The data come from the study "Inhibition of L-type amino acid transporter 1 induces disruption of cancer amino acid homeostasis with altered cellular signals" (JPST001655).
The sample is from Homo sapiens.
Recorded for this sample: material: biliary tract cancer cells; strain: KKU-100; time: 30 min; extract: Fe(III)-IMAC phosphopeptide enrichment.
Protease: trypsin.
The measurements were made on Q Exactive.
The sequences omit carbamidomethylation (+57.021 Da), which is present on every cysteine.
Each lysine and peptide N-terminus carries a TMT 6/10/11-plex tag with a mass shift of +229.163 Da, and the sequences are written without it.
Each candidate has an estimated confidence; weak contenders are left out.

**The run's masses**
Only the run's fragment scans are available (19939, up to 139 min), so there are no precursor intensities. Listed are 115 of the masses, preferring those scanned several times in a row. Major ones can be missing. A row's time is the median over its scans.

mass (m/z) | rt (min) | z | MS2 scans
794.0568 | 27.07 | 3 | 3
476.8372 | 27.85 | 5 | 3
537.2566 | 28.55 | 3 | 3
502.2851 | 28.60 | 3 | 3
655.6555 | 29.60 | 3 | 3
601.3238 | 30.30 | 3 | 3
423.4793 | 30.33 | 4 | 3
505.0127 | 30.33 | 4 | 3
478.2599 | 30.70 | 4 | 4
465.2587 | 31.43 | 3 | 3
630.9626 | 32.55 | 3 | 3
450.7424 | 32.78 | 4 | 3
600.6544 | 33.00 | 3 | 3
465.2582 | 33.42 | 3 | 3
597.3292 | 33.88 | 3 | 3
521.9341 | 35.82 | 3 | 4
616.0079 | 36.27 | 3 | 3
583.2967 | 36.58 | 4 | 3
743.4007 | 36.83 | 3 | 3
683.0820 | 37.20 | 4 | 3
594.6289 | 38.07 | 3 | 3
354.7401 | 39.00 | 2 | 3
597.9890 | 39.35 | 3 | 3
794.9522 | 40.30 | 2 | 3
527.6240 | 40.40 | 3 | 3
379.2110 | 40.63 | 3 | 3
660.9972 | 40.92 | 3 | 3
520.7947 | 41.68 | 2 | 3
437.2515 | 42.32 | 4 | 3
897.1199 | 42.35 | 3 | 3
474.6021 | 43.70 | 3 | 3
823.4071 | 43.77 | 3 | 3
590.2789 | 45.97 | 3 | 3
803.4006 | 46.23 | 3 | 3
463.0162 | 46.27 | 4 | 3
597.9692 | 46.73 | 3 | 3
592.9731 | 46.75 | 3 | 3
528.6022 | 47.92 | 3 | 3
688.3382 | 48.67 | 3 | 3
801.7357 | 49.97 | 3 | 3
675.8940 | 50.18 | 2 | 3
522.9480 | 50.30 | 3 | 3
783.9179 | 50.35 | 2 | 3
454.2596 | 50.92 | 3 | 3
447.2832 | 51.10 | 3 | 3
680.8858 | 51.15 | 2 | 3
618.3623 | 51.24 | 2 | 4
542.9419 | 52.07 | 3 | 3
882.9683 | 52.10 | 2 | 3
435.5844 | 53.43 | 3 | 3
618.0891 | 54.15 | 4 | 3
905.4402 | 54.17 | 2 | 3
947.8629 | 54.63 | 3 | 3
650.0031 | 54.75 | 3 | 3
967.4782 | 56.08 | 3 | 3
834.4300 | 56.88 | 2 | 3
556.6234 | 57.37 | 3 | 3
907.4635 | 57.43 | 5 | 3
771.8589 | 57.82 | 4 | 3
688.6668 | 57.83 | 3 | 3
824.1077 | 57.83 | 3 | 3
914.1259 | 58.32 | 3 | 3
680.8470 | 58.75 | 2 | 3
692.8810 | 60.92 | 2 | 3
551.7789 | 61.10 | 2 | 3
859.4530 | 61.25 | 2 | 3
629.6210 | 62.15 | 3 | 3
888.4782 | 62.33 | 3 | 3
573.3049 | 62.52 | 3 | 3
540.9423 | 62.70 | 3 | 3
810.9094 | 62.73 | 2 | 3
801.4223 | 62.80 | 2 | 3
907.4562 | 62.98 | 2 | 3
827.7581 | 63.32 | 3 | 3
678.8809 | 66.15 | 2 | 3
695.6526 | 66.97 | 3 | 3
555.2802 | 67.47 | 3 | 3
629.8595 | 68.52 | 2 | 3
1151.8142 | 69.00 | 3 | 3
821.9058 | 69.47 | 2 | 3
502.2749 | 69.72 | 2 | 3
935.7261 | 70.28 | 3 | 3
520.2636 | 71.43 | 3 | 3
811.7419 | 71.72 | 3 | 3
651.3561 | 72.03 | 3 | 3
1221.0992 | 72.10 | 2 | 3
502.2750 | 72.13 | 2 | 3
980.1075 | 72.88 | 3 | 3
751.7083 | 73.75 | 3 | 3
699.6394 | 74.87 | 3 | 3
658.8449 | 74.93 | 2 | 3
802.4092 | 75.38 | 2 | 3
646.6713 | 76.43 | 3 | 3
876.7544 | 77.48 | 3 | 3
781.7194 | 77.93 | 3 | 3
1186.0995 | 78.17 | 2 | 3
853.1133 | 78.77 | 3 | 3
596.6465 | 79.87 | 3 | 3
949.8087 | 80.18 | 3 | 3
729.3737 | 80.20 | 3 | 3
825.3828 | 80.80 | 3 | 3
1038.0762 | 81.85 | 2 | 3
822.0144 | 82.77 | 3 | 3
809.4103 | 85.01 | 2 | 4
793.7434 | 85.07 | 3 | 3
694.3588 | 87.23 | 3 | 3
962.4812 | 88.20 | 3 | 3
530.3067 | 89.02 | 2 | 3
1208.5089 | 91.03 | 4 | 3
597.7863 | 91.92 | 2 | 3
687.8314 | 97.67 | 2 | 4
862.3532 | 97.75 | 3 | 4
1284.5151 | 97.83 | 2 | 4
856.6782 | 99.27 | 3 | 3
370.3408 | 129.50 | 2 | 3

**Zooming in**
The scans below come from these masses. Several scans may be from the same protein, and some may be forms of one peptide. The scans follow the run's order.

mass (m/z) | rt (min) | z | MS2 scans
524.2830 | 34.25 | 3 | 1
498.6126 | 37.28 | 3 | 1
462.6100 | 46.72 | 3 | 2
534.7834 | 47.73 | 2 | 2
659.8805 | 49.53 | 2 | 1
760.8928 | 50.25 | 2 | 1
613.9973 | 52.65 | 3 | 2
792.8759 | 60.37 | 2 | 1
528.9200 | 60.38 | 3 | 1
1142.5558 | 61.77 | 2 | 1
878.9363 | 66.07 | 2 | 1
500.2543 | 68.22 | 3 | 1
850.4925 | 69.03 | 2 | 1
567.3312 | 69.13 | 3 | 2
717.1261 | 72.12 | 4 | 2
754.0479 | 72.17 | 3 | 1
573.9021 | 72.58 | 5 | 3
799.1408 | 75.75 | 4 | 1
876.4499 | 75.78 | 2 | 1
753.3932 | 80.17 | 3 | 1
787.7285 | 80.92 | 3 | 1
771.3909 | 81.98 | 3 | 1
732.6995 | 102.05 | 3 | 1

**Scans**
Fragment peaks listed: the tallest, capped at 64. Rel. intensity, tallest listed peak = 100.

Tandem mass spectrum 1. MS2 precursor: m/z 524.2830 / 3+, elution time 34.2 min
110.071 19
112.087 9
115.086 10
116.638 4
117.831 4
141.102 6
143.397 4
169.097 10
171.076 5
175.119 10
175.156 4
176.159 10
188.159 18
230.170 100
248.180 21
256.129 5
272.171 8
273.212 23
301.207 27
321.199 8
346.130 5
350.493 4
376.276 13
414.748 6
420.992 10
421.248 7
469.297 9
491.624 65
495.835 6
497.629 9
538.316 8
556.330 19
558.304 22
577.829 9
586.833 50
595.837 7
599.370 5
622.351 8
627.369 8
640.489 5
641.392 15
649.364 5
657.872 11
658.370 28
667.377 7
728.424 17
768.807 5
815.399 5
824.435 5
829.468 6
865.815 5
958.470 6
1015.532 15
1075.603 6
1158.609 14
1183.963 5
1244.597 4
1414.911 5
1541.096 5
Best match: APASATSGS[Phospho]RK, probability 50% or APASATS[Phospho]GSRK, probability 40% or APASAT[Phospho]SGSRK, probability 10%
Too few site-determining ions to place the modification firmly.
Annotated peaks under the best match: immonium R-NH3 (112.087), cleaved tag (230.170), internal PAS (256.129), a1 (273.212), b1 (301.207), y1 (376.276), b3 (469.297), precursor-H3PO4^3 (491.624), b4-H2O (538.316), b4 (556.330), y10-H3PO4^2 (586.833), a5 (599.370), b5 (627.369), b6 (728.424), y9-H3PO4 (1075.603)

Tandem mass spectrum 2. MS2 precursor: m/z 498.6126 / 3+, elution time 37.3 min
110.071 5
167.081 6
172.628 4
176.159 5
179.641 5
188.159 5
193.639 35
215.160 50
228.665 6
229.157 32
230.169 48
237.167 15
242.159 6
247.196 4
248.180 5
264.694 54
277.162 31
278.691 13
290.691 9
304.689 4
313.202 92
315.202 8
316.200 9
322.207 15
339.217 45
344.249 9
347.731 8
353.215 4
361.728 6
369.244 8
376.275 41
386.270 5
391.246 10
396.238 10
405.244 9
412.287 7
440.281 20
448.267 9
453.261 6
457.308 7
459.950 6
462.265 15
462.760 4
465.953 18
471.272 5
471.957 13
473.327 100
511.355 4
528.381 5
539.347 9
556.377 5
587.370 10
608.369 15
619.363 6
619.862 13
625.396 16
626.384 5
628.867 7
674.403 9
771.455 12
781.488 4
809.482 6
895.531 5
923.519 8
Best match: RAVS[Phospho]PSNPK, probability 99%
Annotated peaks: b1^2 (193.639), b2^2 (229.157), cleaved tag (230.169), y2^2 (237.167), b3^2 (278.691), b4-H3PO4^2 (313.202), b5-H3PO4^2 (361.728), y1 (376.275), b1 (386.270), b6-H3PO4^2 (405.244), b2-NH3 (440.281), b2 (457.308), b7-H3PO4^2 (462.265), precursor-H3PO4^3 (465.953), y2 (473.327), a3 (528.381), b3-NH3 (539.347), b3 (556.377), y3 (587.370), b4-H3PO4 (625.396), y4 (674.403), y5 (771.455), b6-H3PO4 (809.482), b7-H3PO4 (923.519)

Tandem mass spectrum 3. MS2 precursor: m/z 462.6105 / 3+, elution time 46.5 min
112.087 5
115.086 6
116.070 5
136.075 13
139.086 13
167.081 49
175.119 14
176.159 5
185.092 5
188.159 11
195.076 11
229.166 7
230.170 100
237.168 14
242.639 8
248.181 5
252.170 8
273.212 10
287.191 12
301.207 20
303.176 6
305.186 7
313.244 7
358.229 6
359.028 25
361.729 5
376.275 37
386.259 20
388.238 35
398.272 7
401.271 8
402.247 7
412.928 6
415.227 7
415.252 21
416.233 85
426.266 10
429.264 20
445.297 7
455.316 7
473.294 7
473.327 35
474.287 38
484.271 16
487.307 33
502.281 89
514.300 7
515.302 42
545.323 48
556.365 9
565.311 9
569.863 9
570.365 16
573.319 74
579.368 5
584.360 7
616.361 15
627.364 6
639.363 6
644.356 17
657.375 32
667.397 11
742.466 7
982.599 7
Best match: ADLSTVGHK, probability 60%
Annotated peaks: cleaved tag (230.170), a1 (273.212), b1 (301.207), y1 (376.275), a2 (388.238), b2 (416.233), y6^2 (429.264), y3 (570.365), b4 (616.361)

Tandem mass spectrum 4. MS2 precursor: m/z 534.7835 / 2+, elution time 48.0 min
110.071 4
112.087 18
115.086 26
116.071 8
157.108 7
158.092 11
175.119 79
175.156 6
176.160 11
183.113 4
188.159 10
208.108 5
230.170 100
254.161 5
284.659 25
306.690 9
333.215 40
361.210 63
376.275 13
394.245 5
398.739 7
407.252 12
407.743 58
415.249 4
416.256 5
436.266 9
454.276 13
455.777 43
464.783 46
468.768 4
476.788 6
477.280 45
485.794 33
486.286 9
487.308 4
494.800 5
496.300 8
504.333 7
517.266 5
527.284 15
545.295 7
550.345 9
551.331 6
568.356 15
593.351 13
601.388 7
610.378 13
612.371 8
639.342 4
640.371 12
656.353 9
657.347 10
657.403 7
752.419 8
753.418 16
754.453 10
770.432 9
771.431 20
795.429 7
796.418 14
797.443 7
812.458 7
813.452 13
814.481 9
Best match: unknown

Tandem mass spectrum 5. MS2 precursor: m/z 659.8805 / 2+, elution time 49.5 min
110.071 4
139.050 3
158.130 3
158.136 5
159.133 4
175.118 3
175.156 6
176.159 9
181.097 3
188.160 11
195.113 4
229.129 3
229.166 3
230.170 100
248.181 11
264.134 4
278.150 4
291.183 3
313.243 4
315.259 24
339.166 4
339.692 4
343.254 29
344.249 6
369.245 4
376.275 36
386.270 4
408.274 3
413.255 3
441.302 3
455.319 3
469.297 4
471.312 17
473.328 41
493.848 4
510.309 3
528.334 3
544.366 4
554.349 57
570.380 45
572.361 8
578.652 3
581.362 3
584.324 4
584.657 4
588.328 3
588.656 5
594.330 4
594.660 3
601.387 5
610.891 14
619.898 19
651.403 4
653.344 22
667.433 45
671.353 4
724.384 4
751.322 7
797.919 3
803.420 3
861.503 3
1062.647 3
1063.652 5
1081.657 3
Best match: IQT[Phospho]PPPK, probability 99%
Annotated peaks: internal PP (195.113), cleaved tag (230.170), a1 (315.259), b1 (343.254), y1 (376.275), y2-H2O (455.319), b2 (471.312), y2 (473.328), b3-H3PO4 (554.349), y3 (570.380), precursor-H3PO4^2 (610.891), b4-H3PO4 (651.403), y4 (667.433)

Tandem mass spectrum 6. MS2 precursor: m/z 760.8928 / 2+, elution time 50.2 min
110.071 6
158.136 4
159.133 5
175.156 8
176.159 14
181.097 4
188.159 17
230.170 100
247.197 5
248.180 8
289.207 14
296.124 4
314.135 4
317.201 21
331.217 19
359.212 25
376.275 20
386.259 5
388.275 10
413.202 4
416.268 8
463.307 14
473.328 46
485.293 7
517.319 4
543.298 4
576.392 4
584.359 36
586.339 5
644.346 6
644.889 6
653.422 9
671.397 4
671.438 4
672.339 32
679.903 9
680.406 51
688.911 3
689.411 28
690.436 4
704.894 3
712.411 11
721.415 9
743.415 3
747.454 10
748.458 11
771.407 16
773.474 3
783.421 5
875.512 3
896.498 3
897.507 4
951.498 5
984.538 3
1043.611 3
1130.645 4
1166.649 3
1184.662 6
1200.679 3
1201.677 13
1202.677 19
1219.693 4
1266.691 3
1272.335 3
Best match: SVS[Phospho]TM[Oxidation]NLSK, probability 75% or SVST[Phospho]M[Oxidation]NLSK, probability 15%
Too few site-determining ions to place the modification firmly.
Annotated peaks under the best match: cleaved tag (230.170), a1 (289.207), b1 (317.201), y1 (376.275), a2 (388.275), b2 (416.268), y2 (463.307), b3-H3PO4 (485.293), y3 (576.392), b4-H3PO4 (586.339), y4 (690.436), y5-CH4SO (773.474)

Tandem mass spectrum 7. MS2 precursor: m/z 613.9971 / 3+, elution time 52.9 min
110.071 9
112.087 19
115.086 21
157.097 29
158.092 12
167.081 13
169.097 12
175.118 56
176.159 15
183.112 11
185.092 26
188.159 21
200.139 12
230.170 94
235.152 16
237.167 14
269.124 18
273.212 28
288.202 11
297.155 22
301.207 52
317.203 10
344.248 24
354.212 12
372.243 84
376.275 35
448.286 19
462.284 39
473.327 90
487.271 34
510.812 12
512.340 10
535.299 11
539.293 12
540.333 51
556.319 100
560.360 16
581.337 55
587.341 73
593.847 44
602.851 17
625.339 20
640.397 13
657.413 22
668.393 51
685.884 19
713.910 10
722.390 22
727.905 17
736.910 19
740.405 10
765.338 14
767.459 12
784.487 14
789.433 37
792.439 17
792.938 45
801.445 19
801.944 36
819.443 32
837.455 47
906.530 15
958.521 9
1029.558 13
Best match: AAPAQVRPPS[Phospho]PGNIR, probability 99%
Annotated peaks: immonium R-NH3 (112.087), y1-NH3 (158.092), internal AP (169.097), y1 (175.118), cleaved tag (230.170), internal PGN (269.124), a1 (273.212), y2 (288.202), internal PAQ (297.155), b1 (301.207), a2 (344.248), b2 (372.243), b7^2 (462.284), b8^2 (510.812), a4 (512.340), y5-NH3 (539.293), b4 (540.333), y5 (556.319), precursor-H3PO4^3 (581.337), b10-H3PO4^2 (593.847), y6-H3PO4 (625.339), a5 (640.397), b5 (668.393), y13-H3PO4^2 (685.884), y7-H3PO4 (722.390), b13-H3PO4^2 (727.905), b6 (767.459), y8-H3PO4 (819.443), b7-NH3 (906.530)

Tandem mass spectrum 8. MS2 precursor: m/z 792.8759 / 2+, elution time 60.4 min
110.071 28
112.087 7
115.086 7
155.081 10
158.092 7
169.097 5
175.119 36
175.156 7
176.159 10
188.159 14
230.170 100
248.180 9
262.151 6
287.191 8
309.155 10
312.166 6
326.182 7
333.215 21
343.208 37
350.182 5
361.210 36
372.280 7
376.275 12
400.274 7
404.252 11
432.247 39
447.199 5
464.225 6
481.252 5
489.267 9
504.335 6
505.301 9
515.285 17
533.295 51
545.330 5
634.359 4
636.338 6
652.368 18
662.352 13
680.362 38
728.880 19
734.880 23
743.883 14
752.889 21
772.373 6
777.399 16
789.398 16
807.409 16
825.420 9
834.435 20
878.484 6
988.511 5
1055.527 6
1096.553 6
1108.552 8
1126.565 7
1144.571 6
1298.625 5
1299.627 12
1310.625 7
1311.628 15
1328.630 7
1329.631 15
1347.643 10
Best match: MATFPGPGSS[Phospho]PAR, probability 90% or MATFPGPGS[Phospho]SPAR, probability 5%
Too few site-determining ions to place the modification firmly.
Annotated peaks under the best match: immonium R-NH3 (112.087), internal PG (155.081), y1-NH3 (158.092), internal PA (169.097), y1 (175.119), cleaved tag (230.170), internal PGPG (309.155), y3-NH3 (326.182), a1 (333.215), y3 (343.208), b1 (361.210), a2 (404.252), b2 (432.247), a3 (505.301), b3-H2O (515.285), b3 (533.295), a4 (652.368), b4-H2O (662.352), b4 (680.362), precursor-H3PO4^2 (743.883), y9-H3PO4 (807.409), b6 (834.435), b8 (988.511), y11-H3PO4 (1055.527), y12-H3PO4 (1126.565), b10-H3PO4 (1144.571)

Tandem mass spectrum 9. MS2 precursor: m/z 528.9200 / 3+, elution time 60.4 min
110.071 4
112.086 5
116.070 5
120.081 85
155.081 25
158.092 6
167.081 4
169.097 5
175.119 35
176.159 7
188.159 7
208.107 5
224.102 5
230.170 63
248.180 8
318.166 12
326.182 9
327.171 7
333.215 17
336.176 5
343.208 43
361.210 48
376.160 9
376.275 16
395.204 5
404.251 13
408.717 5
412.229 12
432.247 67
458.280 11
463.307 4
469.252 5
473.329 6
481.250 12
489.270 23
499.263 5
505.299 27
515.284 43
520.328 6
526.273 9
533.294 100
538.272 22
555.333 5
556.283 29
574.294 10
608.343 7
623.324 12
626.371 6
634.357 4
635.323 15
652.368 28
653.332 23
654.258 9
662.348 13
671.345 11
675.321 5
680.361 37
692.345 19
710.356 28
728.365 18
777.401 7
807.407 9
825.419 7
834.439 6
The same neutral mass as scan 8, in a different charge state and at about the same time. Recurring here: scan 8's b1, b2, b3, b4, b6, y1 and y3.
Best match: MATFPGPGSS[Phospho]PAR, probability 95%
Annotated peaks: immonium R-NH3 (112.086), immonium F (120.081), internal PG (155.081), y1-NH3 (158.092), internal PA (169.097), y1 (175.119), cleaved tag (230.170), y3-NH3 (326.182), y7-H3PO4^2 (327.171), a1 (333.215), y3 (343.208), b1 (361.210), y7^2 (376.160), a2 (404.251), y4-H3PO4 (412.229), b2 (432.247), y5-H3PO4 (499.263), a3 (505.299), b3-H2O (515.284), b3 (533.294), y6-H3PO4 (556.283), a4 (652.368), y7-H3PO4 (653.332), y6 (654.258), b4-H2O (662.348), b4 (680.361), y8-H3PO4 (710.356), y9-H3PO4 (807.407), b6 (834.439)

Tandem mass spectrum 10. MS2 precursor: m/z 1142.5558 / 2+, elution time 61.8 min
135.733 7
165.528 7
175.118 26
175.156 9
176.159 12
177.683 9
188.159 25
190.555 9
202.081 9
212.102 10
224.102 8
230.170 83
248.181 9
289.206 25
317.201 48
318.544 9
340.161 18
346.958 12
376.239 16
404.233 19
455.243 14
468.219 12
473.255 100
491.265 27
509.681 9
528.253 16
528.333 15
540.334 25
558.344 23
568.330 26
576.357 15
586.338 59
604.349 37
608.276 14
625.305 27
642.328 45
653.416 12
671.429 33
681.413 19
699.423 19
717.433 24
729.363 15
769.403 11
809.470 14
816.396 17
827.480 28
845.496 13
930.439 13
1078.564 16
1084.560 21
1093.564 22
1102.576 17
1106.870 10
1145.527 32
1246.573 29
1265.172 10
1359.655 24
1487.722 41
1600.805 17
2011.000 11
Best match: SSS[Phospho]LIQLTSQNSSPNQQR, probability 70% or SSSLIQLT[Phospho]SQNSSPNQQR, probability 30%
Too few site-determining ions to place the modification firmly.
Annotated peaks under the best match: y1 (175.118), internal NS (202.081), internal PN (212.102), cleaved tag (230.170), a1 (289.206), b1 (317.201), internal PNQ (340.161), a2 (376.239), b2 (404.233), internal PNQQ (468.219), b3-H3PO4 (473.255), y4-NH3 (528.253), b4-H3PO4 (586.338), y5-NH3 (625.305), y5 (642.328), b5-H3PO4 (699.423), y6 (729.363), y7 (816.396), b6-H3PO4 (827.480), y8 (930.439), precursor-H3PO4^2 (1093.564), y10 (1145.527), y11 (1246.573), y12 (1359.655), y13 (1487.722), y14 (1600.805)

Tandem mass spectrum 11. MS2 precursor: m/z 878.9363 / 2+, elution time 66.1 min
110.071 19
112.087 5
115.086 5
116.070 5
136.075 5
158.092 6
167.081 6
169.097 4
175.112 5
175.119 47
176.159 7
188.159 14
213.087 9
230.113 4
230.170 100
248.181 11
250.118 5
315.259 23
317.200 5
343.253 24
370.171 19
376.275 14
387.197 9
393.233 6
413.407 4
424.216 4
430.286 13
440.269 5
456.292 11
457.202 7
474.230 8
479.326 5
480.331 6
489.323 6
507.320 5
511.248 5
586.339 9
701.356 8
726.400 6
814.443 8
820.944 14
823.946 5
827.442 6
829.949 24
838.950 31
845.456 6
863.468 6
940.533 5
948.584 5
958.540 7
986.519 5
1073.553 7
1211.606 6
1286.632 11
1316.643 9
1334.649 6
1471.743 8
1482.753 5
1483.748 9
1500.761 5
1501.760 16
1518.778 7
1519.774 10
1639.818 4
Best match: LSSS[Phospho]SATLLNSPDR, probability 65% or LSS[Phospho]SSATLLNSPDR, probability 30%
Too few site-determining ions to place the modification firmly.
Annotated peaks under the best match: immonium R-NH3 (112.087), y1-NH3 (158.092), y1 (175.119), cleaved tag (230.170), a1 (315.259), b1 (343.253), y3-NH3 (370.171), y3 (387.197), b2 (430.286), y4-NH3 (457.202), y4 (474.230), a3 (489.323), b4-H3PO4 (586.339), y6 (701.356), y7 (814.443), precursor-H3PO4^2 (829.949), b7-H3PO4 (845.456), b8-H3PO4 (958.540), y9 (986.519), y10 (1073.553), y13-H3PO4 (1316.643)

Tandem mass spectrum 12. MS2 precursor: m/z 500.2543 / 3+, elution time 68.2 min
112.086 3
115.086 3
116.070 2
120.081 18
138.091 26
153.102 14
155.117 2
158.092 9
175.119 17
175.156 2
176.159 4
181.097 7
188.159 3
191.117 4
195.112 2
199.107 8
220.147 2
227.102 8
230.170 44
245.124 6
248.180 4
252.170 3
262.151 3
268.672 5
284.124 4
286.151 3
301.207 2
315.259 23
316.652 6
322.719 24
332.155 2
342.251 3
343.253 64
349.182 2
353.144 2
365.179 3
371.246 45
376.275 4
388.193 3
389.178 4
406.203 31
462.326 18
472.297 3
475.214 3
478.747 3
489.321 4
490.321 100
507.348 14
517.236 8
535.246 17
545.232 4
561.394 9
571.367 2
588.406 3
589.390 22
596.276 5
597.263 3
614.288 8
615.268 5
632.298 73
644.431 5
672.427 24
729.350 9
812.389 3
Best match: LFVT[Phospho]PPEGSSR, probability 99%
Annotated peaks: immonium R-NH3 (112.086), immonium F (120.081), y1-NH3 (158.092), y1 (175.119), internal PP (195.112), internal PE-CO (199.107), internal PE (227.102), cleaved tag (230.170), y2-NH3 (245.124), y2 (262.151), internal PEG (284.124), a1 (315.259), y6^2 (316.652), y3-NH3 (332.155), b1 (343.253), y3 (349.182), y7^2 (365.179), y4-H2O (388.193), y4-NH3 (389.178), y4 (406.203), a2 (462.326), b2 (490.321), y5-H2O (517.236), y5 (535.246), a3 (561.394), b3 (589.390), y6-H2O (614.288), y6-NH3 (615.268), y6 (632.298), b4-H3PO4 (672.427), y7 (729.350), y8-H3PO4 (812.389)

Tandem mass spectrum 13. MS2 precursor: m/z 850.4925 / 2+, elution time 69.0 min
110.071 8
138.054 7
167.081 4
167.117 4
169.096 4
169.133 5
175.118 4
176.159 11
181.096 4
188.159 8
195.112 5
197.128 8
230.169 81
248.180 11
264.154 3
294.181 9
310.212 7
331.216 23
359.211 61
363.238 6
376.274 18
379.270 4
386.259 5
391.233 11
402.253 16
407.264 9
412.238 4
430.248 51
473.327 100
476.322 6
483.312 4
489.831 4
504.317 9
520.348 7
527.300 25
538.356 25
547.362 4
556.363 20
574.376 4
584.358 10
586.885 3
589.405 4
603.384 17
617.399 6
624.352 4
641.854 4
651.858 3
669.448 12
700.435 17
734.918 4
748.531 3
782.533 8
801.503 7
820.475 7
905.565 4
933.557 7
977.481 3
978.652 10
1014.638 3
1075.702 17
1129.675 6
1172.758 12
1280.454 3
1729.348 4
Best match: EAPPPVLLT[Phospho]PK, probability 99%
Annotated peaks: internal PP-CO (167.117), internal AP (169.096), internal PV-CO (169.133), internal PP (195.112), internal PV (197.128), cleaved tag (230.169), internal PPV (294.181), internal PVL (310.212), a1 (331.216), b1 (359.211), y1 (376.274), internal PPPV (391.233), a2 (402.253), internal PPVL (407.264), b2-H2O (412.238), b2 (430.248), y2 (473.327), y7-H3PO4^2 (489.831), internal PPPVL (504.317), internal PPVLL (520.348), b3 (527.300), y8-H3PO4^2 (538.356), y3-H3PO4 (556.363), y9-H3PO4^2 (586.885), internal PPPVLL (617.399), b4 (624.352), y4-H3PO4 (669.448), y5-H3PO4 (782.533), precursor-H3PO4^2 (801.503), b6 (820.475), a7 (905.565), b7 (933.557), y7-H3PO4 (978.652), y8-H3PO4 (1075.702), b9-H3PO4 (1129.675), y9-H3PO4 (1172.758)

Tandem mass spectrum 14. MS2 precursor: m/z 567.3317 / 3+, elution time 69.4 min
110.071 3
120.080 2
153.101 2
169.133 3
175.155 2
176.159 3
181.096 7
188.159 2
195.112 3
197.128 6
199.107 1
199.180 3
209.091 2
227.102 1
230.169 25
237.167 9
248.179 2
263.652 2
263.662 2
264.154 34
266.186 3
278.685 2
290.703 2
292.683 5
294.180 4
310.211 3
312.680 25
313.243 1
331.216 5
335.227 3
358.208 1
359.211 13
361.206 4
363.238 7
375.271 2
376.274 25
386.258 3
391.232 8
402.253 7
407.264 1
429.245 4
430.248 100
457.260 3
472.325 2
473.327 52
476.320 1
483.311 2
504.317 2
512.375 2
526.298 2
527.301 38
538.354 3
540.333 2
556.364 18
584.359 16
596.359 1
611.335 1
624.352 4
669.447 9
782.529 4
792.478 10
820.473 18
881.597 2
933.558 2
The same neutral mass as scan 13, at another charge and at about the same time. Recurring here: scan 13's b1, b2, b3, b4, b6, b7, y1 and y2.
Best match: EAPPPVLLT[Phospho]PK, probability 99%
Annotated peaks: internal PV-CO (169.133), internal PP (195.112), internal PV (197.128), cleaved tag (230.169), y2^2 (237.167), y3-H3PO4^2 (278.685), internal PPV (294.180), internal PVL (310.211), a1 (331.216), y4-H3PO4^2 (335.227), b1 (359.211), y1 (376.274), internal PPPV (391.232), a2 (402.253), internal PPVL (407.264), b2 (430.248), y2 (473.327), internal PPPVL (504.317), b3 (527.301), y8-H3PO4^2 (538.354), y3-H3PO4 (556.364), a4 (596.359), b4 (624.352), y4-H3PO4 (669.447), y5-H3PO4 (782.529), a6 (792.478), b6 (820.473), y6-H3PO4 (881.597), b7 (933.558)

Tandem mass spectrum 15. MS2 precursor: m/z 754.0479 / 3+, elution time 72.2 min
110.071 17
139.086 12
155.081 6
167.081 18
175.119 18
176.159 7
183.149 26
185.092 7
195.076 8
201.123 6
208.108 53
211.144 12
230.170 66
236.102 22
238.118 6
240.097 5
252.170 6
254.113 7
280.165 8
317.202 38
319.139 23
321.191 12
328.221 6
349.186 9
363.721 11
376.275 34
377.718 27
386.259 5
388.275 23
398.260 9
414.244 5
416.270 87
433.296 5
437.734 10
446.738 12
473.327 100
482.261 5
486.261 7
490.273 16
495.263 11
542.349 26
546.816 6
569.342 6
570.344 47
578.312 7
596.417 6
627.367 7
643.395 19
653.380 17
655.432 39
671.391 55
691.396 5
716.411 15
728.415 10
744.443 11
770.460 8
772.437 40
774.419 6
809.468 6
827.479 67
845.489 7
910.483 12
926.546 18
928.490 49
Best match: SVPGTTSS[Phospho]PLVGDIS[Phospho]PK, probability 75% or SVPGTTS[Phospho]SPLVGDIS[Phospho]PK, probability 20%
Too few site-determining ions to place the modification firmly.
Annotated peaks under the best match: internal PG (155.081), internal PL-CO (183.149), internal PL (211.144), cleaved tag (230.170), b1 (317.202), y4-H3PO4^2 (328.221), y1 (376.275), a2 (388.275), b2-H2O (398.260), y6-H3PO4^2 (414.244), b2 (416.270), y2 (473.327), internal PLVGD (482.261), y3-H3PO4 (542.349), b4 (570.344), a5 (643.395), b5-H2O (653.380), y4-H3PO4 (655.432), b5 (671.391), a6 (744.443), y5-H3PO4 (770.460), b6 (772.437), y6-H3PO4 (827.479), y7-H3PO4 (926.546), b8-H3PO4 (928.490)

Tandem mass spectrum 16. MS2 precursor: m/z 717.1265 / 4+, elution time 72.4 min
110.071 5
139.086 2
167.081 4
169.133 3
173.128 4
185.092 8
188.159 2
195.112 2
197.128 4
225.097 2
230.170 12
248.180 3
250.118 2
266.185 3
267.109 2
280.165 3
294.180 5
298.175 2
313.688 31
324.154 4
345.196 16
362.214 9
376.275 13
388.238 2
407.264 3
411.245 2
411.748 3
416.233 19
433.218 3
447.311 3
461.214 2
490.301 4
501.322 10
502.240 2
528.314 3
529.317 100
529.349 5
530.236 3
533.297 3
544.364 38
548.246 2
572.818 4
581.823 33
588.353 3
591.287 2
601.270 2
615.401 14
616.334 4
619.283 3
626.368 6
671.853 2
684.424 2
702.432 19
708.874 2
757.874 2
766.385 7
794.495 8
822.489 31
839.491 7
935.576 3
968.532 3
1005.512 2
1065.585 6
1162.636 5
Best match: QHGS[Phospho]NTFTVKAQPSDNAPAK, probability 25%
Annotated peaks: immonium H (110.071), cleaved tag (230.170), y1 (376.275), y2 (447.311), y3 (544.364), y4 (615.401), y16-NH3^2 (1065.585)

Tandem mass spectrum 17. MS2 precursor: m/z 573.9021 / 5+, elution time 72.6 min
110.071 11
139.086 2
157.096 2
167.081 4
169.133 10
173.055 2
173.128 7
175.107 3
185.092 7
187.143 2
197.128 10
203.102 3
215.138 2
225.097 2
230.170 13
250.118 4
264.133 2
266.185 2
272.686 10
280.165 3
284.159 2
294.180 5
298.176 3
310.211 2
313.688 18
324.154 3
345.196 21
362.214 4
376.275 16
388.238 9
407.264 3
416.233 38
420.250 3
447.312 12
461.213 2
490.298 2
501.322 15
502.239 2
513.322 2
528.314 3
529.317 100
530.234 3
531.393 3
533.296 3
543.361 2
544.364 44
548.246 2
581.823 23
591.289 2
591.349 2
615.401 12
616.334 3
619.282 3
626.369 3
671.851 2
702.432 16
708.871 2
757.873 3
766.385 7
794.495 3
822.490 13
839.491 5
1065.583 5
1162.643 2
Best match: QHGS[Phospho]NTFTVKAQPSDNAPAK, probability 35%
Annotated peaks: immonium H (110.071), cleaved tag (230.170), y3^2 (272.686), y1 (376.275), y2 (447.312), y3 (544.364), y4 (615.401), y16-NH3^2 (1065.583)

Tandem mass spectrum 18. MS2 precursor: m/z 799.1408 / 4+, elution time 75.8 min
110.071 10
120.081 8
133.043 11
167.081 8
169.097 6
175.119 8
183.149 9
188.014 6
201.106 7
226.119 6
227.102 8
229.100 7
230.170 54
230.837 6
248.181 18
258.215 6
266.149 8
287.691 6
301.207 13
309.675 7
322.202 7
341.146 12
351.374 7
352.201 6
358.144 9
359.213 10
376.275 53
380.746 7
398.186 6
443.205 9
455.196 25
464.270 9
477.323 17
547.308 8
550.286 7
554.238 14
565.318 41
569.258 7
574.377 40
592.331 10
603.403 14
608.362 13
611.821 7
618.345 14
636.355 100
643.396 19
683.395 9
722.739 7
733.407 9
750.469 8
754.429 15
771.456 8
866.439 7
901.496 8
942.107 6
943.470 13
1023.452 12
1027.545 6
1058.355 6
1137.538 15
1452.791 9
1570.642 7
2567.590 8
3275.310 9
Best match: AYTAPPACQPPMEPENLDLQS[Phospho]PTK, probability 99%
Annotated peaks: immonium C(cam) (133.043), internal AP (169.097), internal PM-CO (201.106), internal QP (226.119), internal EP (227.102), internal PM (229.100), cleaved tag (230.170), internal APP (266.149), y3^2 (287.691), b1 (301.207), y4-H3PO4^2 (322.202), internal PEN (341.146), internal PME (358.144), y1 (376.275), internal PPME (455.196), b2 (464.270), y2 (477.323), b3-H2O (547.308), internal PPACQ (554.238), b3 (565.318), internal PENLD (569.258), y3 (574.377), a4 (608.362), b4-H2O (618.345), b4 (636.355), y4-H3PO4 (643.396), b5 (733.407), y5-H3PO4 (771.456), b7 (901.496), y11-H3PO4 (1452.791)

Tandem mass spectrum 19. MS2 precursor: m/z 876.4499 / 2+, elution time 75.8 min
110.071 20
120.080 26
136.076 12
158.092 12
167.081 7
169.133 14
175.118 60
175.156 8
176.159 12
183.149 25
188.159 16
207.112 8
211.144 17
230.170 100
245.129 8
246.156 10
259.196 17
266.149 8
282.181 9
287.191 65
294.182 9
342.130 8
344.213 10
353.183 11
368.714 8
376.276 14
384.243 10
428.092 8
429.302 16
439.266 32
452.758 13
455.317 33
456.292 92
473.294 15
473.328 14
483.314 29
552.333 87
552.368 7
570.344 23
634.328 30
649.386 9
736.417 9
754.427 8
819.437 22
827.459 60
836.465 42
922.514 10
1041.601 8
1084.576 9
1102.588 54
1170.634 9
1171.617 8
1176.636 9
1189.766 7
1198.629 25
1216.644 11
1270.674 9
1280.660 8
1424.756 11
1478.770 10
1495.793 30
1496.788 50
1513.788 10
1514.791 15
Best match: GPVSPSVS[Phospho]FQ[Deamidated]PLAR, probability 90%
Annotated peaks: immonium F (120.080), y1-NH3 (158.092), y1 (175.118), internal PL-CO (183.149), internal PL (211.144), cleaved tag (230.170), y2 (246.156), a1 (259.196), internal PLA (282.181), b1 (287.191), b2 (384.243), y4-NH3 (439.266), a3 (455.317), y4 (456.292), b3 (483.314), b4-H2O (552.333), b4 (570.344), b5-H2O (649.386), b6-H2O (736.417), b6 (754.427), precursor-H3PO4^2 (827.459), b8-H3PO4 (922.514), y10-H3PO4 (1084.576), y11-H3PO4 (1171.617), b10-H3PO4 (1198.629), y12-H3PO4 (1270.674)

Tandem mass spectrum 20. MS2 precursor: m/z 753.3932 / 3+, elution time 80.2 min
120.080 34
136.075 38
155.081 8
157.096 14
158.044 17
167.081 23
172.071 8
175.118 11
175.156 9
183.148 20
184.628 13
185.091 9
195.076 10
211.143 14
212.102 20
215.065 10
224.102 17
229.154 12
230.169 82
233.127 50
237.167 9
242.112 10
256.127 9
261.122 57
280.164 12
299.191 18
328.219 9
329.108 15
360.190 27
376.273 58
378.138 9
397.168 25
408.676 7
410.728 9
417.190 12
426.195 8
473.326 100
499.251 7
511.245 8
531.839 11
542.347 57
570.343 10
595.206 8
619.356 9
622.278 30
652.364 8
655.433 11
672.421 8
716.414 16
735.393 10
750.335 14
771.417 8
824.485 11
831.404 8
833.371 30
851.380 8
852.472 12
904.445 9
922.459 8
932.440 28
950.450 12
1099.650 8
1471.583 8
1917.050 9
Best match: S[Phospho]PQQTVPYVVPLS[Phospho]PK, probability 99%
Annotated peaks: immonium Y (136.075), cleaved tag (230.169), y2^2 (237.167), y4-H3PO4^2 (328.219), internal VPY (360.190), y1 (376.273), internal PLS[Phospho] (378.138), b1 (397.168), y2 (473.326), y3-H3PO4 (542.347), b3 (622.278), b4-H3PO4 (652.364), y4-H3PO4 (655.433), y4-H2O (735.393), b4 (750.335), b5-H2O (833.371), b5 (851.380), b6-H3PO4 (852.472), a6 (922.459), b6-H2O (932.440), b6 (950.450)

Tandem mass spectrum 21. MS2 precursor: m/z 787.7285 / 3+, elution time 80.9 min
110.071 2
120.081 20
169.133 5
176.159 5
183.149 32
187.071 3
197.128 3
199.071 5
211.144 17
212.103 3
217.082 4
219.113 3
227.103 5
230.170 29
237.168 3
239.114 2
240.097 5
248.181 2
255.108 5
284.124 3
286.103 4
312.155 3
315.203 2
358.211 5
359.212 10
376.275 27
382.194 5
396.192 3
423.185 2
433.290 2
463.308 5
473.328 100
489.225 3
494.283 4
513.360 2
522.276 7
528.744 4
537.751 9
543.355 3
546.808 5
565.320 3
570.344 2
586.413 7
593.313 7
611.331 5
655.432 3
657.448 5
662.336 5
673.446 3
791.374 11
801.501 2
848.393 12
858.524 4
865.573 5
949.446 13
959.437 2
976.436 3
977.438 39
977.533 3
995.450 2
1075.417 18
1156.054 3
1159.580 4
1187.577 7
Best match: EYAS[Phospho]EGEPLFAGGSAIPK, probability 99%
Annotated peaks: immonium F (120.081), internal PL-CO (183.149), internal EG (187.071), internal PL (211.144), internal FA (219.113), internal EP (227.103), cleaved tag (230.170), y2^2 (237.168), internal GEP (284.124), internal PLF (358.211), b1 (359.212), y1 (376.275), y2 (473.328), a2 (494.283), b2 (522.276), a3 (565.320), y3 (586.413), b3 (593.313), y4 (657.448), b4-H3PO4 (662.336), b5-H3PO4 (791.374), y6 (801.501), b6-H3PO4 (848.393), y7 (858.524), b7-H3PO4 (977.438), b7 (1075.417), b9-H3PO4 (1187.577)

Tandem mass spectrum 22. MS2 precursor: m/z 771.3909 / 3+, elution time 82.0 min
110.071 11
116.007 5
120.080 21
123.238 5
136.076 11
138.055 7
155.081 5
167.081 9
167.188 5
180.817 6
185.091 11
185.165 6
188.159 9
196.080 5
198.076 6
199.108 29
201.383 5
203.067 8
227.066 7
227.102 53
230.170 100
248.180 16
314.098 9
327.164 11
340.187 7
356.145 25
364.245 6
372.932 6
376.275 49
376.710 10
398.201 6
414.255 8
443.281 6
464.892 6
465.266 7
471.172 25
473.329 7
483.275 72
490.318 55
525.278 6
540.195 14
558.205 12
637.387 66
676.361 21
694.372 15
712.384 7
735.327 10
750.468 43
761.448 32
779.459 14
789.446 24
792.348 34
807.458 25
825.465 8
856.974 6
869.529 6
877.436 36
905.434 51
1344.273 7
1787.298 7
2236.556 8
Best match: unidentified

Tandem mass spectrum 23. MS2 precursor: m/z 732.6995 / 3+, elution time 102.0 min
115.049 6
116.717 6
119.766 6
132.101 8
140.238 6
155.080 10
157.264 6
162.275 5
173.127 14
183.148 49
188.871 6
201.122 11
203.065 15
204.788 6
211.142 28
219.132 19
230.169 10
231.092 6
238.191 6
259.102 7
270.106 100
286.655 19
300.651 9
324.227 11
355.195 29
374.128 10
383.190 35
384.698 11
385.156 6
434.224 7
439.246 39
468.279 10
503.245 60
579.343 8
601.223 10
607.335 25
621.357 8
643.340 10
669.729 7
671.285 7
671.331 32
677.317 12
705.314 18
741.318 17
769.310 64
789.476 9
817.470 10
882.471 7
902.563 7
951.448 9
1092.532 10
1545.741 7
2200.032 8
Best match: ES[Phospho]QNGEHRNRGASSK as its M+1 isotope, probability 30%
Annotated peaks: cleaved tag (230.169), y9^2 (621.357), y6-NH3 (817.470)

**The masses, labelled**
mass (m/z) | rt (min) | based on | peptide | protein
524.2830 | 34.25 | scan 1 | APASATSGS[Phospho]RK (site uncertain) | CDT1
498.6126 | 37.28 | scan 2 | RAVS[Phospho]PSNPK | MAP7
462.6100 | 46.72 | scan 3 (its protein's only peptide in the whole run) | ADLSTVGHK (uncertain) | TOGARAM1, if the peptide is right (rests on one peptide)
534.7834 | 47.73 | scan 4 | not assigned | -
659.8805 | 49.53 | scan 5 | IQT[Phospho]PPPK | PRRC2A
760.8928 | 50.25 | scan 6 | SVS[Phospho]TM[Oxidation]NLSK (site uncertain) | MAP7
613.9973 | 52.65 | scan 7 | AAPAQVRPPS[Phospho]PGNIR | MAP7
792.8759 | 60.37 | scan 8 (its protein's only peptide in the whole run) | MATFPGPGSS[Phospho]PAR (site uncertain) | IRAK2 (rests on one peptide)
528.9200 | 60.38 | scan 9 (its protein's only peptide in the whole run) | MATFPGPGSS[Phospho]PAR | IRAK2 (rests on one peptide)
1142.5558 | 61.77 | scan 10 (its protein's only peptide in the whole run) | SSS[Phospho]LIQLTSQNSSPNQQR (site uncertain) | CPSF4 (rests on one peptide)
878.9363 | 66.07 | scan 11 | LSSS[Phospho]SATLLNSPDR (site uncertain) | MAP7
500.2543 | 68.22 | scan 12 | LFVT[Phospho]PPEGSSR | MAP7
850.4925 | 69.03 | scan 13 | EAPPPVLLT[Phospho]PK | PRRC2A
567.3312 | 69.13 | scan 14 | EAPPPVLLT[Phospho]PK | PRRC2A
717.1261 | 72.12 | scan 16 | QHGS[Phospho]NTFTVKAQPSDNAPAK (only a guess) | -
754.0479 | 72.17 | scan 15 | SVPGTTSS[Phospho]PLVGDIS[Phospho]PK (site uncertain) | SCML2
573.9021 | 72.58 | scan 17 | QHGS[Phospho]NTFTVKAQPSDNAPAK (only a guess) | -
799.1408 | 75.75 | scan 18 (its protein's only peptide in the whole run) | AYTAPPACQPPMEPENLDLQS[Phospho]PTK | BCL6 (rests on one peptide)
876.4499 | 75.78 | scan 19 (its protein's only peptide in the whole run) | GPVSPSVS[Phospho]FQ[Deamidated]PLAR | MAVS (rests on one peptide)
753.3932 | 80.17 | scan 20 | S[Phospho]PQQTVPYVVPLS[Phospho]PK | SCML2
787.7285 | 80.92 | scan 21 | EYAS[Phospho]EGEPLFAGGSAIPK | SCML2
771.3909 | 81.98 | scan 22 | not assigned | -
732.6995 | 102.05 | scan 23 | ES[Phospho]QNGEHRNRGASSK as its M+1 isotope (only a guess) | -

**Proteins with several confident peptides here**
- Scans 2, 6, 7, 11 and 12: 5 peptides of Ensconsin (MAP7, Q14244). These scans cover residues 181-189, 199-212, 274-284, 312-320 and 356-370 of its 749 residues.
- Scans 5, 13 and 14: 2 peptides of Protein PRRC2A (PRRC2A, P48634). These scans cover residues 876-882 and 1339-1349 of its 2157 residues.
- Scans 15, 20 and 21: 3 peptides of Sex comb on midleg-like protein 2 (SCML2, Q9UQR0). These scans cover residues 499-513, 519-536 and 576-592 of its 700 residues.